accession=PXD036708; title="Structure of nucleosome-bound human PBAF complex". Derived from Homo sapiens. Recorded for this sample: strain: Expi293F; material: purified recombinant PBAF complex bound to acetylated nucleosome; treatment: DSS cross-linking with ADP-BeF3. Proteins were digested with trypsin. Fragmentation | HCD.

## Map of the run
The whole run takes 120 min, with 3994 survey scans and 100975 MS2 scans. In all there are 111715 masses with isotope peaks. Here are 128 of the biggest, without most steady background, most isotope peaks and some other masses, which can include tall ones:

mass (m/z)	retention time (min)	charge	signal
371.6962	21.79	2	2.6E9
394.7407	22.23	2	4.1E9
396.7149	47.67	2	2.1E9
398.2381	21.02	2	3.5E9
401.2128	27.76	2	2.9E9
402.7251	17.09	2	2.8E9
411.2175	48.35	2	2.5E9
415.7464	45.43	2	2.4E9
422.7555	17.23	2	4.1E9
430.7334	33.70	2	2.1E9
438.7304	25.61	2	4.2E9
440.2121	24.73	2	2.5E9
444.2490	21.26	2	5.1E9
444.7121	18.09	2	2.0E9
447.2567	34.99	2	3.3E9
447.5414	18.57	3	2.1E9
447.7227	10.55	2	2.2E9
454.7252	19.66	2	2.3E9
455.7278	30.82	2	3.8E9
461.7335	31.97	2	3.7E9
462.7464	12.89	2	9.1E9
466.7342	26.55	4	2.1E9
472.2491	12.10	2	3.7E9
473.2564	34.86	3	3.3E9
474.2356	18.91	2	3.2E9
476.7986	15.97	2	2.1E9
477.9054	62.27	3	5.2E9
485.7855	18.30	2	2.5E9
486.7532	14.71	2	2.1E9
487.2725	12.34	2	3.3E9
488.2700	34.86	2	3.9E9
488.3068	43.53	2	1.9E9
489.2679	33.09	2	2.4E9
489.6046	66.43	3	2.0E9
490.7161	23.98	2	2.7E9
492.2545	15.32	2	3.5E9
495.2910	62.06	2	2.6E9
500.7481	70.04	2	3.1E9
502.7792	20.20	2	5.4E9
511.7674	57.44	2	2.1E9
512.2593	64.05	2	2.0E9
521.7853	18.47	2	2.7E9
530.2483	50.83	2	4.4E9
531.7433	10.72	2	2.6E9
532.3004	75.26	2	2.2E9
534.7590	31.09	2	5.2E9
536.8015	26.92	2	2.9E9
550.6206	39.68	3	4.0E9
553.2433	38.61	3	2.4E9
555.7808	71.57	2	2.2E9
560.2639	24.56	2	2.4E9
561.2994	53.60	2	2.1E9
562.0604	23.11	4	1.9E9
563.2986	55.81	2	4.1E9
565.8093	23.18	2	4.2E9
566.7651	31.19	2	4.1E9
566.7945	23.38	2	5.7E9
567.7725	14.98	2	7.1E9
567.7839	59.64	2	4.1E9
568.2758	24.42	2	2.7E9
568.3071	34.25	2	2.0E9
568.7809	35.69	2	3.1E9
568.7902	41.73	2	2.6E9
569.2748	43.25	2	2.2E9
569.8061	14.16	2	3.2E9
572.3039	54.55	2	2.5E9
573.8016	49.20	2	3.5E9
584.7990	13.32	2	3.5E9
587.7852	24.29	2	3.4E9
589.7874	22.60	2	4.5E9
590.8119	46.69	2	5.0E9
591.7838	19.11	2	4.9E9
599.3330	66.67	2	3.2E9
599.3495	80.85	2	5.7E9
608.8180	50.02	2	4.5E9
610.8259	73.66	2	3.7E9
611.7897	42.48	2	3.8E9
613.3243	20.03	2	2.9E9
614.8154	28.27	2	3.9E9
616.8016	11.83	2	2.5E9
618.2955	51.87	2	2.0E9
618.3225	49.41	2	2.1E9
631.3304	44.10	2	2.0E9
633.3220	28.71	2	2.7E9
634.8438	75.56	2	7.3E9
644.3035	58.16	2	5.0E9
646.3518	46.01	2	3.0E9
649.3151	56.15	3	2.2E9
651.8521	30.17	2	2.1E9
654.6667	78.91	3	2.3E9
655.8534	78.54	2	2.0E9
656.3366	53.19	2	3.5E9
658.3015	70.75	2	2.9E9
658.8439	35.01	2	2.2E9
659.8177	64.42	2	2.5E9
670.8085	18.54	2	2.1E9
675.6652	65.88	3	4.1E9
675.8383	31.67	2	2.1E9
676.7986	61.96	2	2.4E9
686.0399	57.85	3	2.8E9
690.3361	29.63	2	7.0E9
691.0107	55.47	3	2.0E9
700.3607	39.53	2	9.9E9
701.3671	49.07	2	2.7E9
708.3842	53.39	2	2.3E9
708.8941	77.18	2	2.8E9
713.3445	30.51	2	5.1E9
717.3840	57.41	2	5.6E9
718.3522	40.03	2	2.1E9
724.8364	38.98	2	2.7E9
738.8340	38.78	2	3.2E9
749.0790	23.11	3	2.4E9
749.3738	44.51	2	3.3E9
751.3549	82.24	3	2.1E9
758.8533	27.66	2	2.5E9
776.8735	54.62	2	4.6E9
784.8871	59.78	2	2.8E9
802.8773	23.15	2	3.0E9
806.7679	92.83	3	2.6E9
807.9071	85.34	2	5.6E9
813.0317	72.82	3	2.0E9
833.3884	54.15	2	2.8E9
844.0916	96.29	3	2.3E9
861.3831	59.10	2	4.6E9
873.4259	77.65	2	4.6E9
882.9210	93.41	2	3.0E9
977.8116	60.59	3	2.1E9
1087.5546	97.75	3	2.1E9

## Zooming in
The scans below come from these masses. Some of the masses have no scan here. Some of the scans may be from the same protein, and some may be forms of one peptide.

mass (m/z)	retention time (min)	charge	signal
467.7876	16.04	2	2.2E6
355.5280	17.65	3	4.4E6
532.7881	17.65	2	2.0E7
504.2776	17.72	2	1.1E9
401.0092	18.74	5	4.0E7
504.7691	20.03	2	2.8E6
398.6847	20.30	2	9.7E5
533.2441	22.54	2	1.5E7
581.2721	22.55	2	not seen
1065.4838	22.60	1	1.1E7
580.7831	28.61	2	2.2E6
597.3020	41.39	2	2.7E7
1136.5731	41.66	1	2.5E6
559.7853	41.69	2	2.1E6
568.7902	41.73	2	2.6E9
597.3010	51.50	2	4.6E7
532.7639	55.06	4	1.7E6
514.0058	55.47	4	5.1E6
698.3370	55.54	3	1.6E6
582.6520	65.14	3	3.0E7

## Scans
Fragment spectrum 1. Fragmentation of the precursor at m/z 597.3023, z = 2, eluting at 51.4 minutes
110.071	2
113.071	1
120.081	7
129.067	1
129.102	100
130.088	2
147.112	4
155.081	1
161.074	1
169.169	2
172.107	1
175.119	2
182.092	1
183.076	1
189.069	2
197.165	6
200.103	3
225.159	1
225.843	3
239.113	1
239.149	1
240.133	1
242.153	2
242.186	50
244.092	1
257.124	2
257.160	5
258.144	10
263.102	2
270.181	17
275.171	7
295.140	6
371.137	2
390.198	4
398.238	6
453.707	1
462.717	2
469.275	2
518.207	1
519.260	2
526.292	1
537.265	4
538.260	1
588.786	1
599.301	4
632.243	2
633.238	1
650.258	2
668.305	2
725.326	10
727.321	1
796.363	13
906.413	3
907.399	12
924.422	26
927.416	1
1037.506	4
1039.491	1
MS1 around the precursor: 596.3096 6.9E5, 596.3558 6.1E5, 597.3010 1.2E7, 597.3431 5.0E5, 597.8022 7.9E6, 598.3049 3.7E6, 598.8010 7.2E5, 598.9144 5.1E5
Annotated peaks:
- 147.112: y1 +K
- 275.171: y2 +Q
- 390.198: y3 +D
- 537.265: y4 +F
- 668.305: y5 +M
- 725.326: y6 +G
- 796.363: y7 +A
- 924.422: y8 +Q
- 462.717: y8²⁺
- 1037.506: y9 +I
- 519.260: y9²⁺
- 270.181: b2 +(cam)-VI
- 398.238: b3 +Q
- 469.275: b4 +A
- 526.292: b5 +G
- 130.088: y1-NH3
- 257.160: y2-H2O
- 258.144: y2-NH3
- 906.413: y8-H2O
- 907.399: y8-NH3
- 453.707: y8-H2O²⁺
- 129.102: a1
- 242.186: a2
- 588.786: precursor-NH3²⁺
- 129.067: int. AG
- 161.074: int. GM-CO
- 172.107: int. QA-CO
- 189.069: int. GM
- 200.103: int. QA
- 244.092: int. DQ
- 257.124: int. QAG
- 263.102: int. FD
- 120.081: imm(F)
Assignment: (cam)-VIQAGMFDQK 80%
Protein: SWI/SNF-related matrix-associated actin-dependent regulator of chromatin subfamily A member 4 (SMARCA4, P51532) (or a close relative), if the peptide is right

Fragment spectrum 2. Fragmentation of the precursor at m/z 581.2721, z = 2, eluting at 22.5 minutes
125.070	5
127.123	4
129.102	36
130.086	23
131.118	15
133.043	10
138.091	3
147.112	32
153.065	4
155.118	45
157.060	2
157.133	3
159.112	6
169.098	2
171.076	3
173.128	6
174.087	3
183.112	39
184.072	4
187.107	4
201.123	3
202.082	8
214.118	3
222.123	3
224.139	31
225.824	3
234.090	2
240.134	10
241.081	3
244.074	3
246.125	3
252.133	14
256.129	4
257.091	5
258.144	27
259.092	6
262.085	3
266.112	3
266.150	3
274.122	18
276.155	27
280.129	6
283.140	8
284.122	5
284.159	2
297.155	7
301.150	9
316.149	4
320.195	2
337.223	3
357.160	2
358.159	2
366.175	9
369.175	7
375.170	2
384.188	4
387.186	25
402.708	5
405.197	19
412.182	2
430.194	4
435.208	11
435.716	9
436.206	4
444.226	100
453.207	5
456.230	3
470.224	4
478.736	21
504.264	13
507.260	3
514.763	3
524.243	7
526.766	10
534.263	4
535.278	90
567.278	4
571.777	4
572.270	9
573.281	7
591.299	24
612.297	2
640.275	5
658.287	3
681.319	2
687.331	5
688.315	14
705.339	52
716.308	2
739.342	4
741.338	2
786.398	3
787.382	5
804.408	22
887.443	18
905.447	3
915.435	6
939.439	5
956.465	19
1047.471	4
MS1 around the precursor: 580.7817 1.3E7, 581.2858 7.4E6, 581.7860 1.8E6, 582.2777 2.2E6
Annotated peaks: no assignments
Assignment: no reliable match

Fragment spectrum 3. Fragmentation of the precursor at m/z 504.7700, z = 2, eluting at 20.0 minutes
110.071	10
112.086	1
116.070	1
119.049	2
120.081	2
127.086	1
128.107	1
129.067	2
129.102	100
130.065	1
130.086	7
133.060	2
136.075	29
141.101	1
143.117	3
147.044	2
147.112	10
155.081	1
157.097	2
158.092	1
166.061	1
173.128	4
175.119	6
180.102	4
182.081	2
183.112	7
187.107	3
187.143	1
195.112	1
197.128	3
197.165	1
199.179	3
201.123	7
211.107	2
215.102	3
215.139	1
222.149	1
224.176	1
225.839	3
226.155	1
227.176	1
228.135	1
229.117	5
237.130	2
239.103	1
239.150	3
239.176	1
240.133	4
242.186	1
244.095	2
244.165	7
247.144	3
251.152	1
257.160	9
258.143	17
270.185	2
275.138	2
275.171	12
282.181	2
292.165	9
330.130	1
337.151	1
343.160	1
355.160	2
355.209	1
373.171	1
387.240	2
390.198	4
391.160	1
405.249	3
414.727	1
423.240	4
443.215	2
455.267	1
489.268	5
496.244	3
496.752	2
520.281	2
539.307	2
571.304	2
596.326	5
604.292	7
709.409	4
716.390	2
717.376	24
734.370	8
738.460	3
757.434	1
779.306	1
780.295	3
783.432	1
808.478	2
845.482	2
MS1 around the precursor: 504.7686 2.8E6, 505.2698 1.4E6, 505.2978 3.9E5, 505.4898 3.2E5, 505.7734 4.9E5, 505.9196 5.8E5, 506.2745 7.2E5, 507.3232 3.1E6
Annotated peaks:
- 147.112: y1 +K
- 275.171: y2 +Q
- 390.198: y3 +D
- 489.268: y4 +V
- 604.292: y5 +N(deam)
- 717.376: y6 +L
- 423.240: y7²⁺ +K
- 292.165: b2 +YK
- 405.249: b3 +L
- 520.281: b4 +N(deam)
- 734.370: b6 +VD
- 129.102: y1-H2O
- 130.086: y1-NH3
- 257.160: y2-H2O
- 258.143: y2-NH3
- 373.171: y3-NH3
- 414.727: y7-NH3²⁺
- 275.138: b2-NH3
- 387.240: b3-H2O
- 330.130: int. N(deam)VD
- 343.160: int. VDQ
- 443.215: int. LN(deam)VD
- 136.075: imm(Y)
Assignment: YKLN(deam)VDQK 99%
Protein: SWI/SNF-related matrix-associated actin-dependent regulator of chromatin subfamily A member 4 (SMARCA4, P51532) (or a close relative)

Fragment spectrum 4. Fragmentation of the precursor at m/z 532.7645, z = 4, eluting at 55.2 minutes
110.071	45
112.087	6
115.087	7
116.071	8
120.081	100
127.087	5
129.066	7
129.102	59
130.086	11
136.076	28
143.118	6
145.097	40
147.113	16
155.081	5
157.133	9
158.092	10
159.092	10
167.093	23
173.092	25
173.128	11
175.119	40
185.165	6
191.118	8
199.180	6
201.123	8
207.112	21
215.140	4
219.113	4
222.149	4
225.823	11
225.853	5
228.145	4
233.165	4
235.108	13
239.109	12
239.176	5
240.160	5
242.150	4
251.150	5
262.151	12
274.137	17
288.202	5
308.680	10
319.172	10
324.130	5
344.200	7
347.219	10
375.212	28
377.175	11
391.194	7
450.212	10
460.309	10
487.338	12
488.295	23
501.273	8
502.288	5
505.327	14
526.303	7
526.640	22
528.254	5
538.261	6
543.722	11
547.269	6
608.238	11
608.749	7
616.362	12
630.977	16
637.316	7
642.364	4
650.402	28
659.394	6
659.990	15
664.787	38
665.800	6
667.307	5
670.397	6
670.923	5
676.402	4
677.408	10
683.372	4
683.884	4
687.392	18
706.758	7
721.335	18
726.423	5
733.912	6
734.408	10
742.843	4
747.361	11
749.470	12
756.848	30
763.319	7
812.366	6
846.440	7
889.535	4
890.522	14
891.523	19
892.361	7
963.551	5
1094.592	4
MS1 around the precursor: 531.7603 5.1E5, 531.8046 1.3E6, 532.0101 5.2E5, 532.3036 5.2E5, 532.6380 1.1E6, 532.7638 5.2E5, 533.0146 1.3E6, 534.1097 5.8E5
Annotated peaks:
- 175.119: y1 +R
- 262.151: y2 +S
- 391.194: y3 +E
- 763.319: y6 +EQD
- 892.361: y7 +E
- 543.722: y8²⁺ +H(cam)
- 664.787: y10²⁺ +LE
- 721.335: y11²⁺ +I
- 756.848: y12²⁺ +A
- 228.145: b2 +RA
- 375.212: b3 +F
- 488.295: b4 +L
- 308.680: b5²⁺ +Q
- 687.392: b6 +A
- 344.200: b6²⁺
- 683.372: b11²⁺
- 158.092: y1-NH3
- 812.366: y13-NH3²⁺
- 347.219: a3
- 659.394: a6
- 110.071: imm(H)
- 112.087: imm(R-NH3)
- 120.081: imm(F)
Assignment: RAFLQAILEH(cam)EEQDESR 65%
Protein: SWI/SNF-related matrix-associated actin-dependent regulator of chromatin subfamily A member 4 (SMARCA4, P51532), if the peptide is right

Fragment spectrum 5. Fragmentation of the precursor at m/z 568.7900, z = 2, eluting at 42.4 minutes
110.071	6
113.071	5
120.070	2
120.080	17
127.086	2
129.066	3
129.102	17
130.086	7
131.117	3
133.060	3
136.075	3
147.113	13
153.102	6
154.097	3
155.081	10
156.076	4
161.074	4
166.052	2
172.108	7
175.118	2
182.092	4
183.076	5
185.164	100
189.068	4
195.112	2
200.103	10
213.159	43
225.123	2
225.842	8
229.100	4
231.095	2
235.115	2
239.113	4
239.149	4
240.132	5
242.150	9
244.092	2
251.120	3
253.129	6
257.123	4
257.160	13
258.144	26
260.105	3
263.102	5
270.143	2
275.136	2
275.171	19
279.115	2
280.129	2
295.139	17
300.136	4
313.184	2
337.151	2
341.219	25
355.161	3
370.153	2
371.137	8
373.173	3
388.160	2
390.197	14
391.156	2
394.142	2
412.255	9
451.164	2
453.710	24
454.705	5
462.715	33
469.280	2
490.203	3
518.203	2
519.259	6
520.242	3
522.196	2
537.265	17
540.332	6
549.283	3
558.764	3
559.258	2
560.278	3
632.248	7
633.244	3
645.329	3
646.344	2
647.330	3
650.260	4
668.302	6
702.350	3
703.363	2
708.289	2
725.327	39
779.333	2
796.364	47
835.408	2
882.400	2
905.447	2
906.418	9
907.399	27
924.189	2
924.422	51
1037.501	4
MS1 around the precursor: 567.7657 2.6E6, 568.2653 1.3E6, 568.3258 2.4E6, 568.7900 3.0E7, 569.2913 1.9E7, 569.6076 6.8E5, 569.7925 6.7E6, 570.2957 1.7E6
Annotated peaks:
- 147.113: y1 +K
- 275.171: y2 +Q
- 390.197: y3 +D
- 537.265: y4 +F
- 668.302: y5 +M
- 725.327: y6 +G
- 796.364: y7 +A
- 924.422: y8 +Q
- 462.715: y8²⁺
- 1037.501: y9 +I
- 519.259: y9²⁺
- 213.159: b2 +VI
- 341.219: b3 +Q
- 412.255: b4 +A
- 469.280: b5 +G
- 129.102: y1-H2O
- 130.086: y1-NH3
- 257.160: y2-H2O
- 258.144: y2-NH3
- 373.173: y3-NH3
- 520.242: y4-NH3
- 779.333: y7-NH3
- 906.418: y8-H2O
- 907.399: y8-NH3
- 453.710: y8-H2O²⁺
- 185.164: a2
- 560.278: precursor-NH3²⁺
- 129.066: int. AG
- 161.074: int. GM-CO
- 172.108: int. QA-CO
- 189.068: int. GM
- 200.103: int. QA
- 242.150: int. IQ
- 244.092: int. DQ
- 251.120: int. MF-CO
- 257.123: int. QAG
- 260.105: int. AGM
- 263.102: int. FD
- 279.115: int. MF
- 313.184: int. IQA
- 394.142: int. MFD
- 451.164: int. GMFD
- 522.196: int. MFDQ
- 120.080: imm(F)
Assignment: VIQAGMFDQK 99%
Protein: SWI/SNF-related matrix-associated actin-dependent regulator of chromatin subfamily A member 4 (SMARCA4, P51532) (or a close relative)

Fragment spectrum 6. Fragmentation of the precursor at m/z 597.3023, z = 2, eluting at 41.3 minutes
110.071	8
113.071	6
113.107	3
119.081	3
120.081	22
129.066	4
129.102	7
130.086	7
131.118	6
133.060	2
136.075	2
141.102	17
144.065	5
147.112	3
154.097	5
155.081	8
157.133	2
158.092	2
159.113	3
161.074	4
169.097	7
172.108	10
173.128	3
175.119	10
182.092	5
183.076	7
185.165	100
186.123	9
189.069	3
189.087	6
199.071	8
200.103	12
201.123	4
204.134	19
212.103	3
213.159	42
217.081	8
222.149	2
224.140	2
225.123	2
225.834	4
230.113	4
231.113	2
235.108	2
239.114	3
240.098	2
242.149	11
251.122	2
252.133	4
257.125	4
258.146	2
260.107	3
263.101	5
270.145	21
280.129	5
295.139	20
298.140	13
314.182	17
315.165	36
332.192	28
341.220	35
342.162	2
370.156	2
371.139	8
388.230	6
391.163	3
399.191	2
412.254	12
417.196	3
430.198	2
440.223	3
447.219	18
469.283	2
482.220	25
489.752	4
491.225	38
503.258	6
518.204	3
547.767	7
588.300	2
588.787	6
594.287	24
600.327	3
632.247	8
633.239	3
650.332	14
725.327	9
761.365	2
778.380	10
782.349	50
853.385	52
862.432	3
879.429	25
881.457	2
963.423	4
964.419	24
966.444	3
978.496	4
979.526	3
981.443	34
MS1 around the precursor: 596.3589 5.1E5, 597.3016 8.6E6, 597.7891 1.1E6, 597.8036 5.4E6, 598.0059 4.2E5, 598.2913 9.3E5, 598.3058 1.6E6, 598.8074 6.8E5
Compared with scan 5, this peptide measures about 57.02 Da heavier. The peaks in common include that scan's b2, b3 and b4. Shifted by that mass: that scan's y1 to 204.134, y2 to 332.192, y3 to 447.219, y4 to 594.287, y5 to 725.327.
Annotated peaks:
- 204.134: y1 +K(cam)
- 332.192: y2 +Q
- 447.219: y3 +D
- 594.287: y4 +F
- 725.327: y5 +M
- 782.349: y6 +G
- 853.385: y7 +A
- 981.443: y8 +Q
- 491.225: y8²⁺
- 547.767: y9²⁺ +I
- 213.159: b2 +VI
- 341.220: b3 +Q
- 412.254: b4 +A
- 186.123: y1-H2O
- 314.182: y2-H2O
- 315.165: y2-NH3
- 964.419: y8-NH3
- 482.220: y8-H2O²⁺
- 185.165: a2
- 588.300: precursor-H2O²⁺
- 588.787: precursor-NH3²⁺
- 129.066: int. AG
- 161.074: int. GM-CO
- 172.108: int. QA-CO
- 189.069: int. GM
- 200.103: int. QA
- 235.108: int. FD-CO
- 242.149: int. IQ
- 257.125: int. QAG
- 260.107: int. AGM
- 263.101: int. FD
- 391.163: int. FDQ
- 120.081: imm(F)
Assignment: VIQAGMFDQK(cam) 65%
Protein: SWI/SNF-related matrix-associated actin-dependent regulator of chromatin subfamily A member 4 (SMARCA4, P51532) (or a close relative), if the peptide is right

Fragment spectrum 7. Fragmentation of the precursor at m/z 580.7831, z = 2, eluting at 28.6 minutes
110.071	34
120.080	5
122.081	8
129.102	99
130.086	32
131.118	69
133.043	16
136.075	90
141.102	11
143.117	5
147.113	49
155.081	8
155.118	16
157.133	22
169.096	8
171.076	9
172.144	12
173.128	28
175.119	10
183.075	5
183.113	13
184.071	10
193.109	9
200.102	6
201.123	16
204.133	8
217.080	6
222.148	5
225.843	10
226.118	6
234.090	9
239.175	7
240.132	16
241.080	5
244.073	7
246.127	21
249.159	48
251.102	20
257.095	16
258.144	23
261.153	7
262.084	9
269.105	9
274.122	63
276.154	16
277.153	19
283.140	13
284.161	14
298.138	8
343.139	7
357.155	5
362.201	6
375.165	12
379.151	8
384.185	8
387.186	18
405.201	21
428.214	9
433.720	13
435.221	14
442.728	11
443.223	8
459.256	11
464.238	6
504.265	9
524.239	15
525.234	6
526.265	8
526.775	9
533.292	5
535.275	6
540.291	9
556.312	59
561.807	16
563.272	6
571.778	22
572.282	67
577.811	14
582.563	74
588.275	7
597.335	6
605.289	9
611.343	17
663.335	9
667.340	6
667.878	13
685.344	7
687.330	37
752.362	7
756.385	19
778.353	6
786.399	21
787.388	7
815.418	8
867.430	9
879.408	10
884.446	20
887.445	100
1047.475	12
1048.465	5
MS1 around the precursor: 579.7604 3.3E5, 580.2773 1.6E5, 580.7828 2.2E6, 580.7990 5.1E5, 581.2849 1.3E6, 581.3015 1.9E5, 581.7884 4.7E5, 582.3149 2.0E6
Annotated peaks:
- 147.113: y1 +K
- 276.154: y2 +E
- 405.201: y3 +E
- 504.265: y4 +V
- 687.330: y6 +NS(-h2o)
- 786.399: y7 +V
- 887.445: y8 +T
- 1047.475: y9 +C(cam)
- 524.239: y9²⁺
- 274.122: b2 +LC(cam)
- 375.165: b3 +T
- 588.275: b5 +VN
- 129.102: y1-H2O
- 130.086: y1-NH3
- 258.144: y2-H2O
- 387.186: y3-H2O
- 435.221: y8-H2O²⁺
- 357.155: b3-H2O
- 246.127: a2
- 571.778: precursor-H2O²⁺
- 283.140: int. VNS(-h2o)
- 298.138: int. S(-h2o)VE
- 384.185: int. TVNS(-h2o)
- 133.043: imm(C(cam))
Assignment: LC(cam)TVNS(-h2o)VEEK 85%
Protein: SWI/SNF-related matrix-associated actin-dependent regulator of chromatin subfamily A member 4 (SMARCA4, P51532) (or a close relative)

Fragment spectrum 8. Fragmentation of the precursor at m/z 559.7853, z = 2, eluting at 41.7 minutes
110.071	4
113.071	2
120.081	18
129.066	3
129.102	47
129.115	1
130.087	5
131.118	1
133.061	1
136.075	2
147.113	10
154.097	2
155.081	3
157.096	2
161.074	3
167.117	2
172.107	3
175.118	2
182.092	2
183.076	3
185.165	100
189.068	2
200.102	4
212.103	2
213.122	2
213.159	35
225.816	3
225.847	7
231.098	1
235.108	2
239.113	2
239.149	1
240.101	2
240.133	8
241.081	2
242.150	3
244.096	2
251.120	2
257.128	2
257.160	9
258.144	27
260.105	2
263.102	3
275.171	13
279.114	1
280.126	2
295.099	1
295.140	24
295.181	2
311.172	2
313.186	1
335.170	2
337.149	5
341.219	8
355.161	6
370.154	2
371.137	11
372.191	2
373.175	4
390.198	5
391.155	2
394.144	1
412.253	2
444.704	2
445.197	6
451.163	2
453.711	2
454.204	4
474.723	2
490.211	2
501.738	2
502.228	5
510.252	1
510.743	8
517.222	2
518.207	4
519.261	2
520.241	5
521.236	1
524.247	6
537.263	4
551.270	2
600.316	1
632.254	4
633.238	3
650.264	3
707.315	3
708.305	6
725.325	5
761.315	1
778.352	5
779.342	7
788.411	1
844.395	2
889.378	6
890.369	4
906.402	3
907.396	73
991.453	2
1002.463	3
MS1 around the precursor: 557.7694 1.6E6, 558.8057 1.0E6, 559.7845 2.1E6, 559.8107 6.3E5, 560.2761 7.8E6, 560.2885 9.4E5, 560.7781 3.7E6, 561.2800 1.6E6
Annotated peaks:
- 147.113: y1 +K
- 275.171: y2 +Q
- 372.191: y3 +D(-h2o)
- 519.261: y4 +F
- 707.315: y6 +GM
- 778.352: y7 +A
- 906.402: y8 +Q
- 453.711: y8²⁺
- 510.252: y9²⁺ +I
- 213.159: b2 +VI
- 341.219: b3 +Q
- 412.253: b4 +A
- 600.316: b6 +GM
- 844.395: b8 +FD(-h2o)
- 129.102: y1-H2O
- 130.087: y1-NH3
- 257.160: y2-H2O
- 258.144: y2-NH3
- 355.161: y3-NH3
- 502.228: y4-NH3
- 761.315: y7-NH3
- 889.378: y8-NH3
- 444.704: y8-H2O²⁺
- 445.197: y8-NH3²⁺
- 1002.463: y9-NH3
- 501.738: y9-NH3²⁺
- 185.165: a2
- 551.270: precursor-NH3²⁺
- 129.066: int. AG
- 161.074: int. GM-CO
- 172.107: int. QA-CO
- 189.068: int. GM
- 200.102: int. QA
- 242.150: int. IQ
- 251.120: int. MF-CO
- 260.105: int. AGM
- 279.114: int. MF
- 313.186: int. IQA
- 120.081: imm(F)
Assignment: VIQAGMFD(-h2o)QK 30%
Protein: SWI/SNF-related matrix-associated actin-dependent regulator of chromatin subfamily A member 4 (SMARCA4, P51532) (or a close relative), if the peptide is right

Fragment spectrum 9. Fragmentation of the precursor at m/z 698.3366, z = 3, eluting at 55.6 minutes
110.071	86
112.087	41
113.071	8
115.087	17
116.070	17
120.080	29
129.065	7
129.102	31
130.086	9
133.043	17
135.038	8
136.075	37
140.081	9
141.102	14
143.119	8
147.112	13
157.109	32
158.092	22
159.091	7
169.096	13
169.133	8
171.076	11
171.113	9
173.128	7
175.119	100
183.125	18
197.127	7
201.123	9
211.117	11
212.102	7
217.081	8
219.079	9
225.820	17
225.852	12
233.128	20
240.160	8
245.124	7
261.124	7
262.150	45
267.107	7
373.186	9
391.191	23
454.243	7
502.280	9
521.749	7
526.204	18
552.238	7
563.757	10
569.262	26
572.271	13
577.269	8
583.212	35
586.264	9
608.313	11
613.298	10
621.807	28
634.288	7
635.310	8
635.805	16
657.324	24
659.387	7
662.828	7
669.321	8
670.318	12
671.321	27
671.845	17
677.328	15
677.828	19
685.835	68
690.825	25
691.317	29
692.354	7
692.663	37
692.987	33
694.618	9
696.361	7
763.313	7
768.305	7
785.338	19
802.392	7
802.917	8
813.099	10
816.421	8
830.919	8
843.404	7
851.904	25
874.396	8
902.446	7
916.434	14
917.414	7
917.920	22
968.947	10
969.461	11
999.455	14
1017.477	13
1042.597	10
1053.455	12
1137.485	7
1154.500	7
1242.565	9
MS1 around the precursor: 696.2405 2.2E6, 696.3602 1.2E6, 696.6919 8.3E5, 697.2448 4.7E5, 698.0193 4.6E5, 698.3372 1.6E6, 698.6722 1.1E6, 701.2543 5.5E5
Annotated peaks:
- 175.119: y1 +R
- 262.150: y2 +S
- 391.191: y3 +E
- 634.288: y5 +QD
- 763.313: y6 +E
- 526.204: y8²⁺ +HE(na)
- 968.947: y16²⁺
- 1042.597: b9
- 851.904: b14²⁺
- 916.434: b15²⁺ +E
- 157.109: y1-H2O
- 158.092: y1-NH3
- 245.124: y2-NH3
- 373.186: y3-H2O
- 211.117: b2-NH3
- 657.324: b11-NH3²⁺
- 843.404: b14-NH3²⁺
- 692.663: precursor-NH3³⁺
- 110.071: imm(H)
- 112.087: imm(R-NH3)
- 120.080: imm(F)
Assignment: RAFLQAILEHEEQDESR plus a sodium ion in place of a proton (+21.982 Da), site not determined 30%
Protein: SWI/SNF-related matrix-associated actin-dependent regulator of chromatin subfamily A member 4 (SMARCA4, P51532), if the peptide is right

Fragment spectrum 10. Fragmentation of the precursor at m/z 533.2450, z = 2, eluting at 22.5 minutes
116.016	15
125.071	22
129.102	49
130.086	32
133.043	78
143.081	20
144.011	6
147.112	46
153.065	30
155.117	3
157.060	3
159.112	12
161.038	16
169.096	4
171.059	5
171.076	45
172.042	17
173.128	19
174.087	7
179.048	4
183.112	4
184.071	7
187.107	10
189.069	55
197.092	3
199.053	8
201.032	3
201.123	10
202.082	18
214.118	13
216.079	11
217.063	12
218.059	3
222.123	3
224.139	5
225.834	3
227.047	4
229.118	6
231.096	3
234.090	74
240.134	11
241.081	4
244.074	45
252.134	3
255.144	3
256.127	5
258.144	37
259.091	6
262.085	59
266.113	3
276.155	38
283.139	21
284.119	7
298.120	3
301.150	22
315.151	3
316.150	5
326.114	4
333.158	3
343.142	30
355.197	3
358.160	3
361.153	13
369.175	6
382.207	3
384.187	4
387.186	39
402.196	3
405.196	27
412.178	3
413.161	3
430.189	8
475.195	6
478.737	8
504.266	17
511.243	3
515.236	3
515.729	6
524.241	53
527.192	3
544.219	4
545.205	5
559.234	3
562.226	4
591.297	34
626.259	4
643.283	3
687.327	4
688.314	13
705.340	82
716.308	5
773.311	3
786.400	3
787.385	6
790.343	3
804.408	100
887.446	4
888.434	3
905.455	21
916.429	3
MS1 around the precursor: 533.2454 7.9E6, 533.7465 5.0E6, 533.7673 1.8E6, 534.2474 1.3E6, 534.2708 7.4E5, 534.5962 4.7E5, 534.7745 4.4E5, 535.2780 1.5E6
Relative to scan 7, the neutral mass is about 95.08 Da lighter. Recurring here: that scan's y1, y2, y3 and y4.
Annotated peaks:
- 147.112: y1 +K
- 276.155: y2 +E
- 405.196: y3 +E
- 504.266: y4 +V
- 591.297: y5 +S
- 705.340: y6 +N
- 804.408: y7 +V
- 905.455: y8 +T
- 262.085: b2 +C(cam)T
- 361.153: b3 +V
- 475.195: b4 +N
- 562.226: b5 +S
- 790.343: b7 +VE
- 129.102: y1-H2O
- 130.086: y1-NH3
- 258.144: y2-H2O
- 387.186: y3-H2O
- 687.327: y6-H2O
- 688.314: y6-NH3
- 786.400: y7-H2O
- 787.385: y7-NH3
- 887.446: y8-H2O
- 888.434: y8-NH3
- 244.074: b2-H2O
- 343.142: b3-H2O
- 544.219: b5-H2O
- 545.205: b5-NH3
- 643.283: b6-H2O
- 773.311: b7-NH3
- 133.043: a1
- 234.090: a2
- 333.158: a3
- 524.241: precursor-H2O²⁺
- 159.112: int. SV-CO
- 169.096: int. SV-H2O
- 173.128: int. TV-CO
- 174.087: int. NS-CO
- 183.112: int. TV-H2O
- 184.071: int. NS-H2O
- 187.107: int. SV
- 201.123: int. TV
- 202.082: int. NS
- 214.118: int. VN
- 229.118: int. VE
- 231.096: int. EE-CO
- 241.081: int. EE-H2O
- 259.091: int. EE
- 283.139: int. VNS-H2O
- 301.150: int. VNS
- 316.150: int. SVE
- 358.160: int. VEE
- 402.196: int. TVNS
- 430.189: int. NSVE
Assignment: C(cam)TVNSVEEK 99%
Protein: SWI/SNF-related matrix-associated actin-dependent regulator of chromatin subfamily A member 4 (SMARCA4, P51532) (or a close relative)

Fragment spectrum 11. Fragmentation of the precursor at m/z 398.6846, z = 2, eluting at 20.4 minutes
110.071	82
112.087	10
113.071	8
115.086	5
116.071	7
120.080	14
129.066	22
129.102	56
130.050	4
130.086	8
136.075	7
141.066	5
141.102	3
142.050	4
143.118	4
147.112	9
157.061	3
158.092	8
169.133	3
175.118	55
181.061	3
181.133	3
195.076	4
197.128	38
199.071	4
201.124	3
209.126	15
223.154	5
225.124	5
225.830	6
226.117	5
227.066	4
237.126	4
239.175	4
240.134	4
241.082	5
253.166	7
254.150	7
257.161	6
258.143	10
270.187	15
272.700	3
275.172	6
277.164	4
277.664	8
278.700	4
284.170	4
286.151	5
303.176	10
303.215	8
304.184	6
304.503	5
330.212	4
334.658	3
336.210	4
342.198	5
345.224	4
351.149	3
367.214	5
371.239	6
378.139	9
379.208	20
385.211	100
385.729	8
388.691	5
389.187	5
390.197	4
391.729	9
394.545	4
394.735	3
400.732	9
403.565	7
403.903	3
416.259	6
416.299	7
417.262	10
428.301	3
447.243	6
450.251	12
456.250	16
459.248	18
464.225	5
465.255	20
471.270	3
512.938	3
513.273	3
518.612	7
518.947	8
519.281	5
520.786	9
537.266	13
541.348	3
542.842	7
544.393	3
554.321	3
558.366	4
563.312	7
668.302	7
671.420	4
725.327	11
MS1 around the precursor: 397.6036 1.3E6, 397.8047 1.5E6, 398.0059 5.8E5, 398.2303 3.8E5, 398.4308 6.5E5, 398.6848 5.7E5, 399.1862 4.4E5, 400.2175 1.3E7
Against scan 5, this peptide measures about 340.21 Da lighter. The peaks in common include scan 5's y1, y2, y3, y4, y5 and y6. Shifted by that mass: scan 5's b5 to 129.066 (b2 here).
Annotated peaks:
- 147.112: y1 +K
- 275.172: y2 +Q
- 390.197: y3 +D
- 537.266: y4 +F
- 668.302: y5 +M
- 334.658: y5²⁺
- 725.327: y6 +G
- 129.066: b2 +AG
- 129.102: y1-H2O
- 130.086: y1-NH3
- 257.161: y2-H2O
- 258.143: y2-NH3
- 120.080: imm(F)
Assignment: AGMFDQK 90%
Protein: SWI/SNF-related matrix-associated actin-dependent regulator of chromatin subfamily A member 4 (SMARCA4, P51532) (or a close relative)

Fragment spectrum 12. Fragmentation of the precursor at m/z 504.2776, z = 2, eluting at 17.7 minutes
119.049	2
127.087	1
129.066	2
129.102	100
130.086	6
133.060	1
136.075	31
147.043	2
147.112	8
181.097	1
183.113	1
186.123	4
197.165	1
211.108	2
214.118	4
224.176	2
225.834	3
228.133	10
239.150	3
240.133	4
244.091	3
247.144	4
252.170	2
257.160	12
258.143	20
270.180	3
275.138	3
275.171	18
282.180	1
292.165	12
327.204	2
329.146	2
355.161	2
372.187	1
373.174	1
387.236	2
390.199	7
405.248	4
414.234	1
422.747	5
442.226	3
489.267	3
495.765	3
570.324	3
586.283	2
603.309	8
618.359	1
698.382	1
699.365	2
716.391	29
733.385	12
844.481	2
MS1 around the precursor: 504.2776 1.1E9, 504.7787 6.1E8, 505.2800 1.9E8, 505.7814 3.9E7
Relative to scan 3, this peptide measures about 0.98 Da lighter. The peaks in common include that scan's b2, b3, y1, y2, y3 and y4. Moved by the same mass, divided by the ion's charge: that scan's b6 to 733.385, y5 to 603.309, y6 to 716.391, y7²⁺ to 422.747.
Annotated peaks:
- 147.112: y1 +K
- 275.171: y2 +Q
- 390.199: y3 +D
- 489.267: y4 +V
- 603.309: y5 +N
- 716.391: y6 +L
- 844.481: y7 +K
- 422.747: y7²⁺
- 292.165: b2 +YK
- 405.248: b3 +L
- 618.359: b5 +NV
- 733.385: b6 +D
- 129.102: y1-H2O
- 130.086: y1-NH3
- 257.160: y2-H2O
- 258.143: y2-NH3
- 372.187: y3-H2O
- 373.174: y3-NH3
- 586.283: y5-NH3
- 698.382: y6-H2O
- 699.365: y6-NH3
- 414.234: y7-NH3²⁺
- 275.138: b2-NH3
- 387.236: b3-H2O
- 495.765: precursor-NH3²⁺
- 186.123: int. NV-CO
- 214.118: int. NV
- 228.133: int. LN
- 244.091: int. DQ
- 327.204: int. LNV
- 329.146: int. NVD
- 442.226: int. LNVD
- 136.075: imm(Y)
Assignment: YKLNVDQK 99%
Protein: SWI/SNF-related matrix-associated actin-dependent regulator of chromatin subfamily A member 4 (SMARCA4, P51532) (or a close relative)

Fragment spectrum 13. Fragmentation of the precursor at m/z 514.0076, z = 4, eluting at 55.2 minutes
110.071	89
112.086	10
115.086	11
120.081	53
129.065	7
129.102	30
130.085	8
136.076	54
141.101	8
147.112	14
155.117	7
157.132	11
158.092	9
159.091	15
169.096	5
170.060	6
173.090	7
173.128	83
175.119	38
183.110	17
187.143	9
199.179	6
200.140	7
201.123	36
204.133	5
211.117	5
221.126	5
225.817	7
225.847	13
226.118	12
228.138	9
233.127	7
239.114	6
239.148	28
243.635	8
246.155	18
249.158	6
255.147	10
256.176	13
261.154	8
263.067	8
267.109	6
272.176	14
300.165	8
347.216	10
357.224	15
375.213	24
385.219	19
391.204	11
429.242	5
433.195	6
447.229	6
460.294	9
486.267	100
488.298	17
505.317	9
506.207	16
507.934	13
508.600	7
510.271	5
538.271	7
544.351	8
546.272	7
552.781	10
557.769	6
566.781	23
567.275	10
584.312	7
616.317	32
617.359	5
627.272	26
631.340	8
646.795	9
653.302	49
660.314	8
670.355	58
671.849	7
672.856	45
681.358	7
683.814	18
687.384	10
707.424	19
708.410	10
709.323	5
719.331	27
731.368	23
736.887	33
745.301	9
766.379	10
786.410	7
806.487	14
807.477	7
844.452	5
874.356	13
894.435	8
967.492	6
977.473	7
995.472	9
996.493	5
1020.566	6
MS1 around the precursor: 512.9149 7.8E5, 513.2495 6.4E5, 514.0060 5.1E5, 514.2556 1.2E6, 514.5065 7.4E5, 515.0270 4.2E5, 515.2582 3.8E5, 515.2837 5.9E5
Annotated peaks:
- 175.119: y1 +R
- 745.301: y6
- 874.356: y7 +E
- 506.207: y8²⁺ +H
- 627.272: y10²⁺ +LE
- 683.814: y11²⁺ +I
- 719.331: y12²⁺ +A
- 375.213: b3 +RAF
- 488.298: b4 +L
- 687.384: b6 +QA
- 158.092: y1-NH3
- 211.117: b2-NH3
- 300.165: b5-NH3²⁺
- 347.216: a3
- 110.071: imm(H)
- 112.086: imm(R-NH3)
- 120.081: imm(F)
Assignment: RAFLQAILEHEEQD(-h2o)ESR 30% or RAFLQAILEHEEQDES(-h2o)R 25% or RAFLQAILEHEE(-h2o)QDESR 15% or RAFLQAILEHEEQDE(-h2o)SR 15%
Too few site-determining ions to place the modification firmly.
Protein: SWI/SNF-related matrix-associated actin-dependent regulator of chromatin subfamily A member 4 (SMARCA4, P51532)

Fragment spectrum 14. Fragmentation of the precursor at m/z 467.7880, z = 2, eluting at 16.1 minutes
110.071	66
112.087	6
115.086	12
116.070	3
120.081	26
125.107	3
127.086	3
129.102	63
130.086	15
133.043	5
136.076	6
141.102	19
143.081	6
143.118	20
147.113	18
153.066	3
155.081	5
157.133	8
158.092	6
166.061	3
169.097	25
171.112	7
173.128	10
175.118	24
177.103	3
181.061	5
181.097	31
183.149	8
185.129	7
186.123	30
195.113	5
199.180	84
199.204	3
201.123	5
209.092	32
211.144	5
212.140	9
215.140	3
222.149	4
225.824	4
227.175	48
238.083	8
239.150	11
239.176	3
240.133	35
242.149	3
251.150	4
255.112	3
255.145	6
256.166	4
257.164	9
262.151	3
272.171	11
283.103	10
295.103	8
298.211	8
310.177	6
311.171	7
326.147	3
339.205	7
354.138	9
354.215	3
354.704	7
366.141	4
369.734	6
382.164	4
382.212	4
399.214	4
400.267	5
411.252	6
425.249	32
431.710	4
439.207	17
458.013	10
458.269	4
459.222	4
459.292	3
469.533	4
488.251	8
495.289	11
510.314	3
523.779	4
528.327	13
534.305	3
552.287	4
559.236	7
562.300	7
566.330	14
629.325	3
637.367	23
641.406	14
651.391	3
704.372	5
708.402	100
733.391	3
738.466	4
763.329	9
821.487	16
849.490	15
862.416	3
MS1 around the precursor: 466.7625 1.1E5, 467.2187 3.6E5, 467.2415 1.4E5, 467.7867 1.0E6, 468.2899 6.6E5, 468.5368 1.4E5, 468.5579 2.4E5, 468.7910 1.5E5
Annotated peaks:
- 147.113: y1 +K
- 310.177: y2 +Y
- 495.289: y3 +K(cam)
- 566.330: y4 +A
- 637.367: y5 +A
- 708.402: y6 +A
- 354.704: y6²⁺
- 821.487: y7 +L
- 411.252: y7²⁺
- 227.175: b2 +IL
- 298.211: b3 +A
- 129.102: y1-H2O
- 130.086: y1-NH3
- 199.180: a2
- 256.166: int. LAA
- 136.076: imm(Y)
Assignment: ILAAAK(cam)YK 90%
Protein: SWI/SNF-related matrix-associated actin-dependent regulator of chromatin subfamily A member 4 (SMARCA4, P51532) (or a close relative)

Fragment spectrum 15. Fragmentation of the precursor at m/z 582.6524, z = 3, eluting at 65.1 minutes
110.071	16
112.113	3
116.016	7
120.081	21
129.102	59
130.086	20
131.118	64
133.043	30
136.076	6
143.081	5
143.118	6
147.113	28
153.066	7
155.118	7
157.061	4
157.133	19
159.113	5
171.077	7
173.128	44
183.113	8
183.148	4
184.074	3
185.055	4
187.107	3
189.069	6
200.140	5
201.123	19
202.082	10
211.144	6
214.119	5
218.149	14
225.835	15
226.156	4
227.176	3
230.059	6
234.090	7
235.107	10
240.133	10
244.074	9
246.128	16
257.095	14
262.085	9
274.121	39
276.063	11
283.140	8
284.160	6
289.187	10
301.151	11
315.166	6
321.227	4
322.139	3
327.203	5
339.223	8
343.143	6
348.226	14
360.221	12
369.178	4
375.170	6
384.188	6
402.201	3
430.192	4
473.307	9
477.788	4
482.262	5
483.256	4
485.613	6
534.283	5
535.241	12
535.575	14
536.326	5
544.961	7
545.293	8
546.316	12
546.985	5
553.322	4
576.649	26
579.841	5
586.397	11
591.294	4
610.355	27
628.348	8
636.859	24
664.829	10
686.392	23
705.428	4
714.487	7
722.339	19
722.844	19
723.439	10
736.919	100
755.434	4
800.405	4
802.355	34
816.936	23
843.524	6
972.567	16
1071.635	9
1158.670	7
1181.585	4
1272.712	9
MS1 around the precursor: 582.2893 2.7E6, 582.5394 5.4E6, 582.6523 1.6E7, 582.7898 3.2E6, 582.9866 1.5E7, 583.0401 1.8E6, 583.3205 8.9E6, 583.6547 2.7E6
Against scan 7, the neutral mass is about 585.38 Da heavier. Recurring here: scan 7's b2, b3 and y1. Shifted by that mass, divided by the ion's charge: scan 7's y6 to 1272.712 (y12 here), y9²⁺ to 816.936 (y15²⁺ here).
Annotated peaks:
- 147.113: y1 +K
- 218.149: y2 +A
- 289.187: y3 +A
- 360.221: y4 +A
- 473.307: y5 +L
- 586.397: y6 +I
- 714.487: y7 +K
- 843.524: y8 +E
- 972.567: y9 +E
- 1071.635: y10 +V
- 536.326: y10²⁺
- 1158.670: y11 +S
- 579.841: y11²⁺
- 1272.712: y12 +N
- 636.859: y12²⁺
- 686.392: y13²⁺ +V
- 736.919: y14²⁺ +T
- 816.936: y15²⁺ +C(cam)
- 544.961: y15³⁺
- 274.121: b2 +LC(cam)
- 375.170: b3 +T
- 129.102: y1-H2O
- 130.086: y1-NH3
- 200.140: y2-H2O
- 201.123: y2-NH3
- 477.788: y9-H2O²⁺
- 628.348: y12-NH3²⁺
- 246.128: a2
- 576.649: precursor-H2O³⁺
- 214.119: int. AAA
- 283.140: int. VNS-H2O
- 301.151: int. VNS
- 315.166: int. TVN
- 327.203: int. LAAA
- 430.192: int. NSVE
- 133.043: imm(C(cam))
- 545.293: y15³⁺+i
Assignment: LC(cam)TVNSVEEKILAAAK 99%
Protein: SWI/SNF-related matrix-associated actin-dependent regulator of chromatin subfamily A member 4 (SMARCA4, P51532) (or a close relative)

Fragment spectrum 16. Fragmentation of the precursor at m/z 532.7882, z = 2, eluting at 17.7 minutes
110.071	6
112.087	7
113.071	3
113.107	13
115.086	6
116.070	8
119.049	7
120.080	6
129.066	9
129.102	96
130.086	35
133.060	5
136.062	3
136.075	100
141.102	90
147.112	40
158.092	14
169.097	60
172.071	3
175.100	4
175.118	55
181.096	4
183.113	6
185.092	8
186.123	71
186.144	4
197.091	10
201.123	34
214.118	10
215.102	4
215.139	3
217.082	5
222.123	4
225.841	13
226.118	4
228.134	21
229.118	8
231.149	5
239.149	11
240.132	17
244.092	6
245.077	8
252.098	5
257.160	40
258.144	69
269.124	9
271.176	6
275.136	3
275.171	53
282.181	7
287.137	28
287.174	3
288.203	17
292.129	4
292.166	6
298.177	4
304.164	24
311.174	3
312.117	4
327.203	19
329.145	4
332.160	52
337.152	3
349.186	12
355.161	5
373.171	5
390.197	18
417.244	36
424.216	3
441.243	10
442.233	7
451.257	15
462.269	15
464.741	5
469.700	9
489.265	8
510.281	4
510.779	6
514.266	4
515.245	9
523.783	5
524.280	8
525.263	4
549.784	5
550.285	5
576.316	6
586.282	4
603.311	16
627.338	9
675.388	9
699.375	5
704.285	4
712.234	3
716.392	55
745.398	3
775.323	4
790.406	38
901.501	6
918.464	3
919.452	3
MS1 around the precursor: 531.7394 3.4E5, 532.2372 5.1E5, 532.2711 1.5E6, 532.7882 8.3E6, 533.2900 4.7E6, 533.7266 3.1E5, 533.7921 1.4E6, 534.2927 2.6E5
Against scan 12, the neutral mass is about 57.02 Da heavier. Shared peaks include that scan's y1, y2, y3, y4, y5 and y6. Moved by the same mass, divided by the ion's charge: that scan's b2 to 349.186, b3 to 462.269, b6 to 790.406, y7 to 901.501, y7²⁺ to 451.257.
Annotated peaks:
- 147.112: y1 +K
- 275.171: y2 +Q
- 390.197: y3 +D
- 489.265: y4 +V
- 603.311: y5 +N
- 716.392: y6 +L
- 901.501: y7 +K(cam)
- 451.257: y7²⁺
- 349.186: b2 +YK(cam)
- 462.269: b3 +L
- 576.316: b4 +N
- 790.406: b6 +VD
- 918.464: b7 +Q
- 129.102: y1-H2O
- 130.086: y1-NH3
- 257.160: y2-H2O
- 258.144: y2-NH3
- 373.171: y3-NH3
- 586.282: y5-NH3
- 332.160: b2-NH3
- 523.783: precursor-H2O²⁺
- 524.280: precursor-NH3²⁺
- 327.203: int. LNV
- 329.145: int. NVD
- 136.075: imm(Y)
Assignment: YK(cam)LNVDQK 90%
Protein: SWI/SNF-related matrix-associated actin-dependent regulator of chromatin subfamily A member 4 (SMARCA4, P51532) (or a close relative)

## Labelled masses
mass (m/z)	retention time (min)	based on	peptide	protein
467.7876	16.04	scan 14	ILAAAK(cam)YK	SMARCA4 (or a close relative)
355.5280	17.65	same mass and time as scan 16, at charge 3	YK(cam)LNVDQK	SMARCA4 (or a close relative)
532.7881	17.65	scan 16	YK(cam)LNVDQK	SMARCA4 (or a close relative)
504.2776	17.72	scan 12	YKLNVDQK	SMARCA4 (or a close relative)
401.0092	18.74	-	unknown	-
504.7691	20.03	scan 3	YKLN(deam)VDQK	SMARCA4 (or a close relative)
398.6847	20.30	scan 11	AGMFDQK	SMARCA4 (or a close relative)
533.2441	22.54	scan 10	C(cam)TVNSVEEK	SMARCA4 (or a close relative)
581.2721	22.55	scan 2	unknown	-
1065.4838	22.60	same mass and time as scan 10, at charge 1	C(cam)TVNSVEEK	SMARCA4 (or a close relative)
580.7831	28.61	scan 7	LC(cam)TVNS(-h2o)VEEK	SMARCA4 (or a close relative)
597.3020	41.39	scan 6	VIQAGMFDQK(cam) (uncertain)	SMARCA4 (or a close relative), if the peptide is right
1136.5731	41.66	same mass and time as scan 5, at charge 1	VIQAGMFDQK	SMARCA4 (or a close relative)
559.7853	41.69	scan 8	VIQAGMFD(-h2o)QK (only a guess)	SMARCA4 (or a close relative), if the peptide is right
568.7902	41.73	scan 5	VIQAGMFDQK	SMARCA4 (or a close relative)
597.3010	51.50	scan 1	(cam)-VIQAGMFDQK (uncertain)	SMARCA4 (or a close relative), if the peptide is right
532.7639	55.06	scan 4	RAFLQAILEH(cam)EEQDESR (uncertain)	SMARCA4, if the peptide is right
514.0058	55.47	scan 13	RAFLQAILEHEEQD(-h2o)ESR (site uncertain)	SMARCA4
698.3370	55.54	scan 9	RAFLQAILEHEEQDESR + a sodium ion in place of a proton (+21.982 Da) (site open) (only a guess)	SMARCA4, if the peptide is right
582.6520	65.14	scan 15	LC(cam)TVNSVEEKILAAAK	SMARCA4 (or a close relative)

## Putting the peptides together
- Scans 3, 5, 7, 10, 11, 12, 13, 14, 15 and 16: 8 peptides of SWI/SNF-related matrix-associated actin-dependent regulator of chromatin subfamily A member 4 (SMARCA4, P51532). These scans cover residues 1204-1237 and 1244-1260 of its 1647 residues. 7 of the peptides could also come from a close relative. Scans 1, 4, 6, 8 and 9 may belong here too.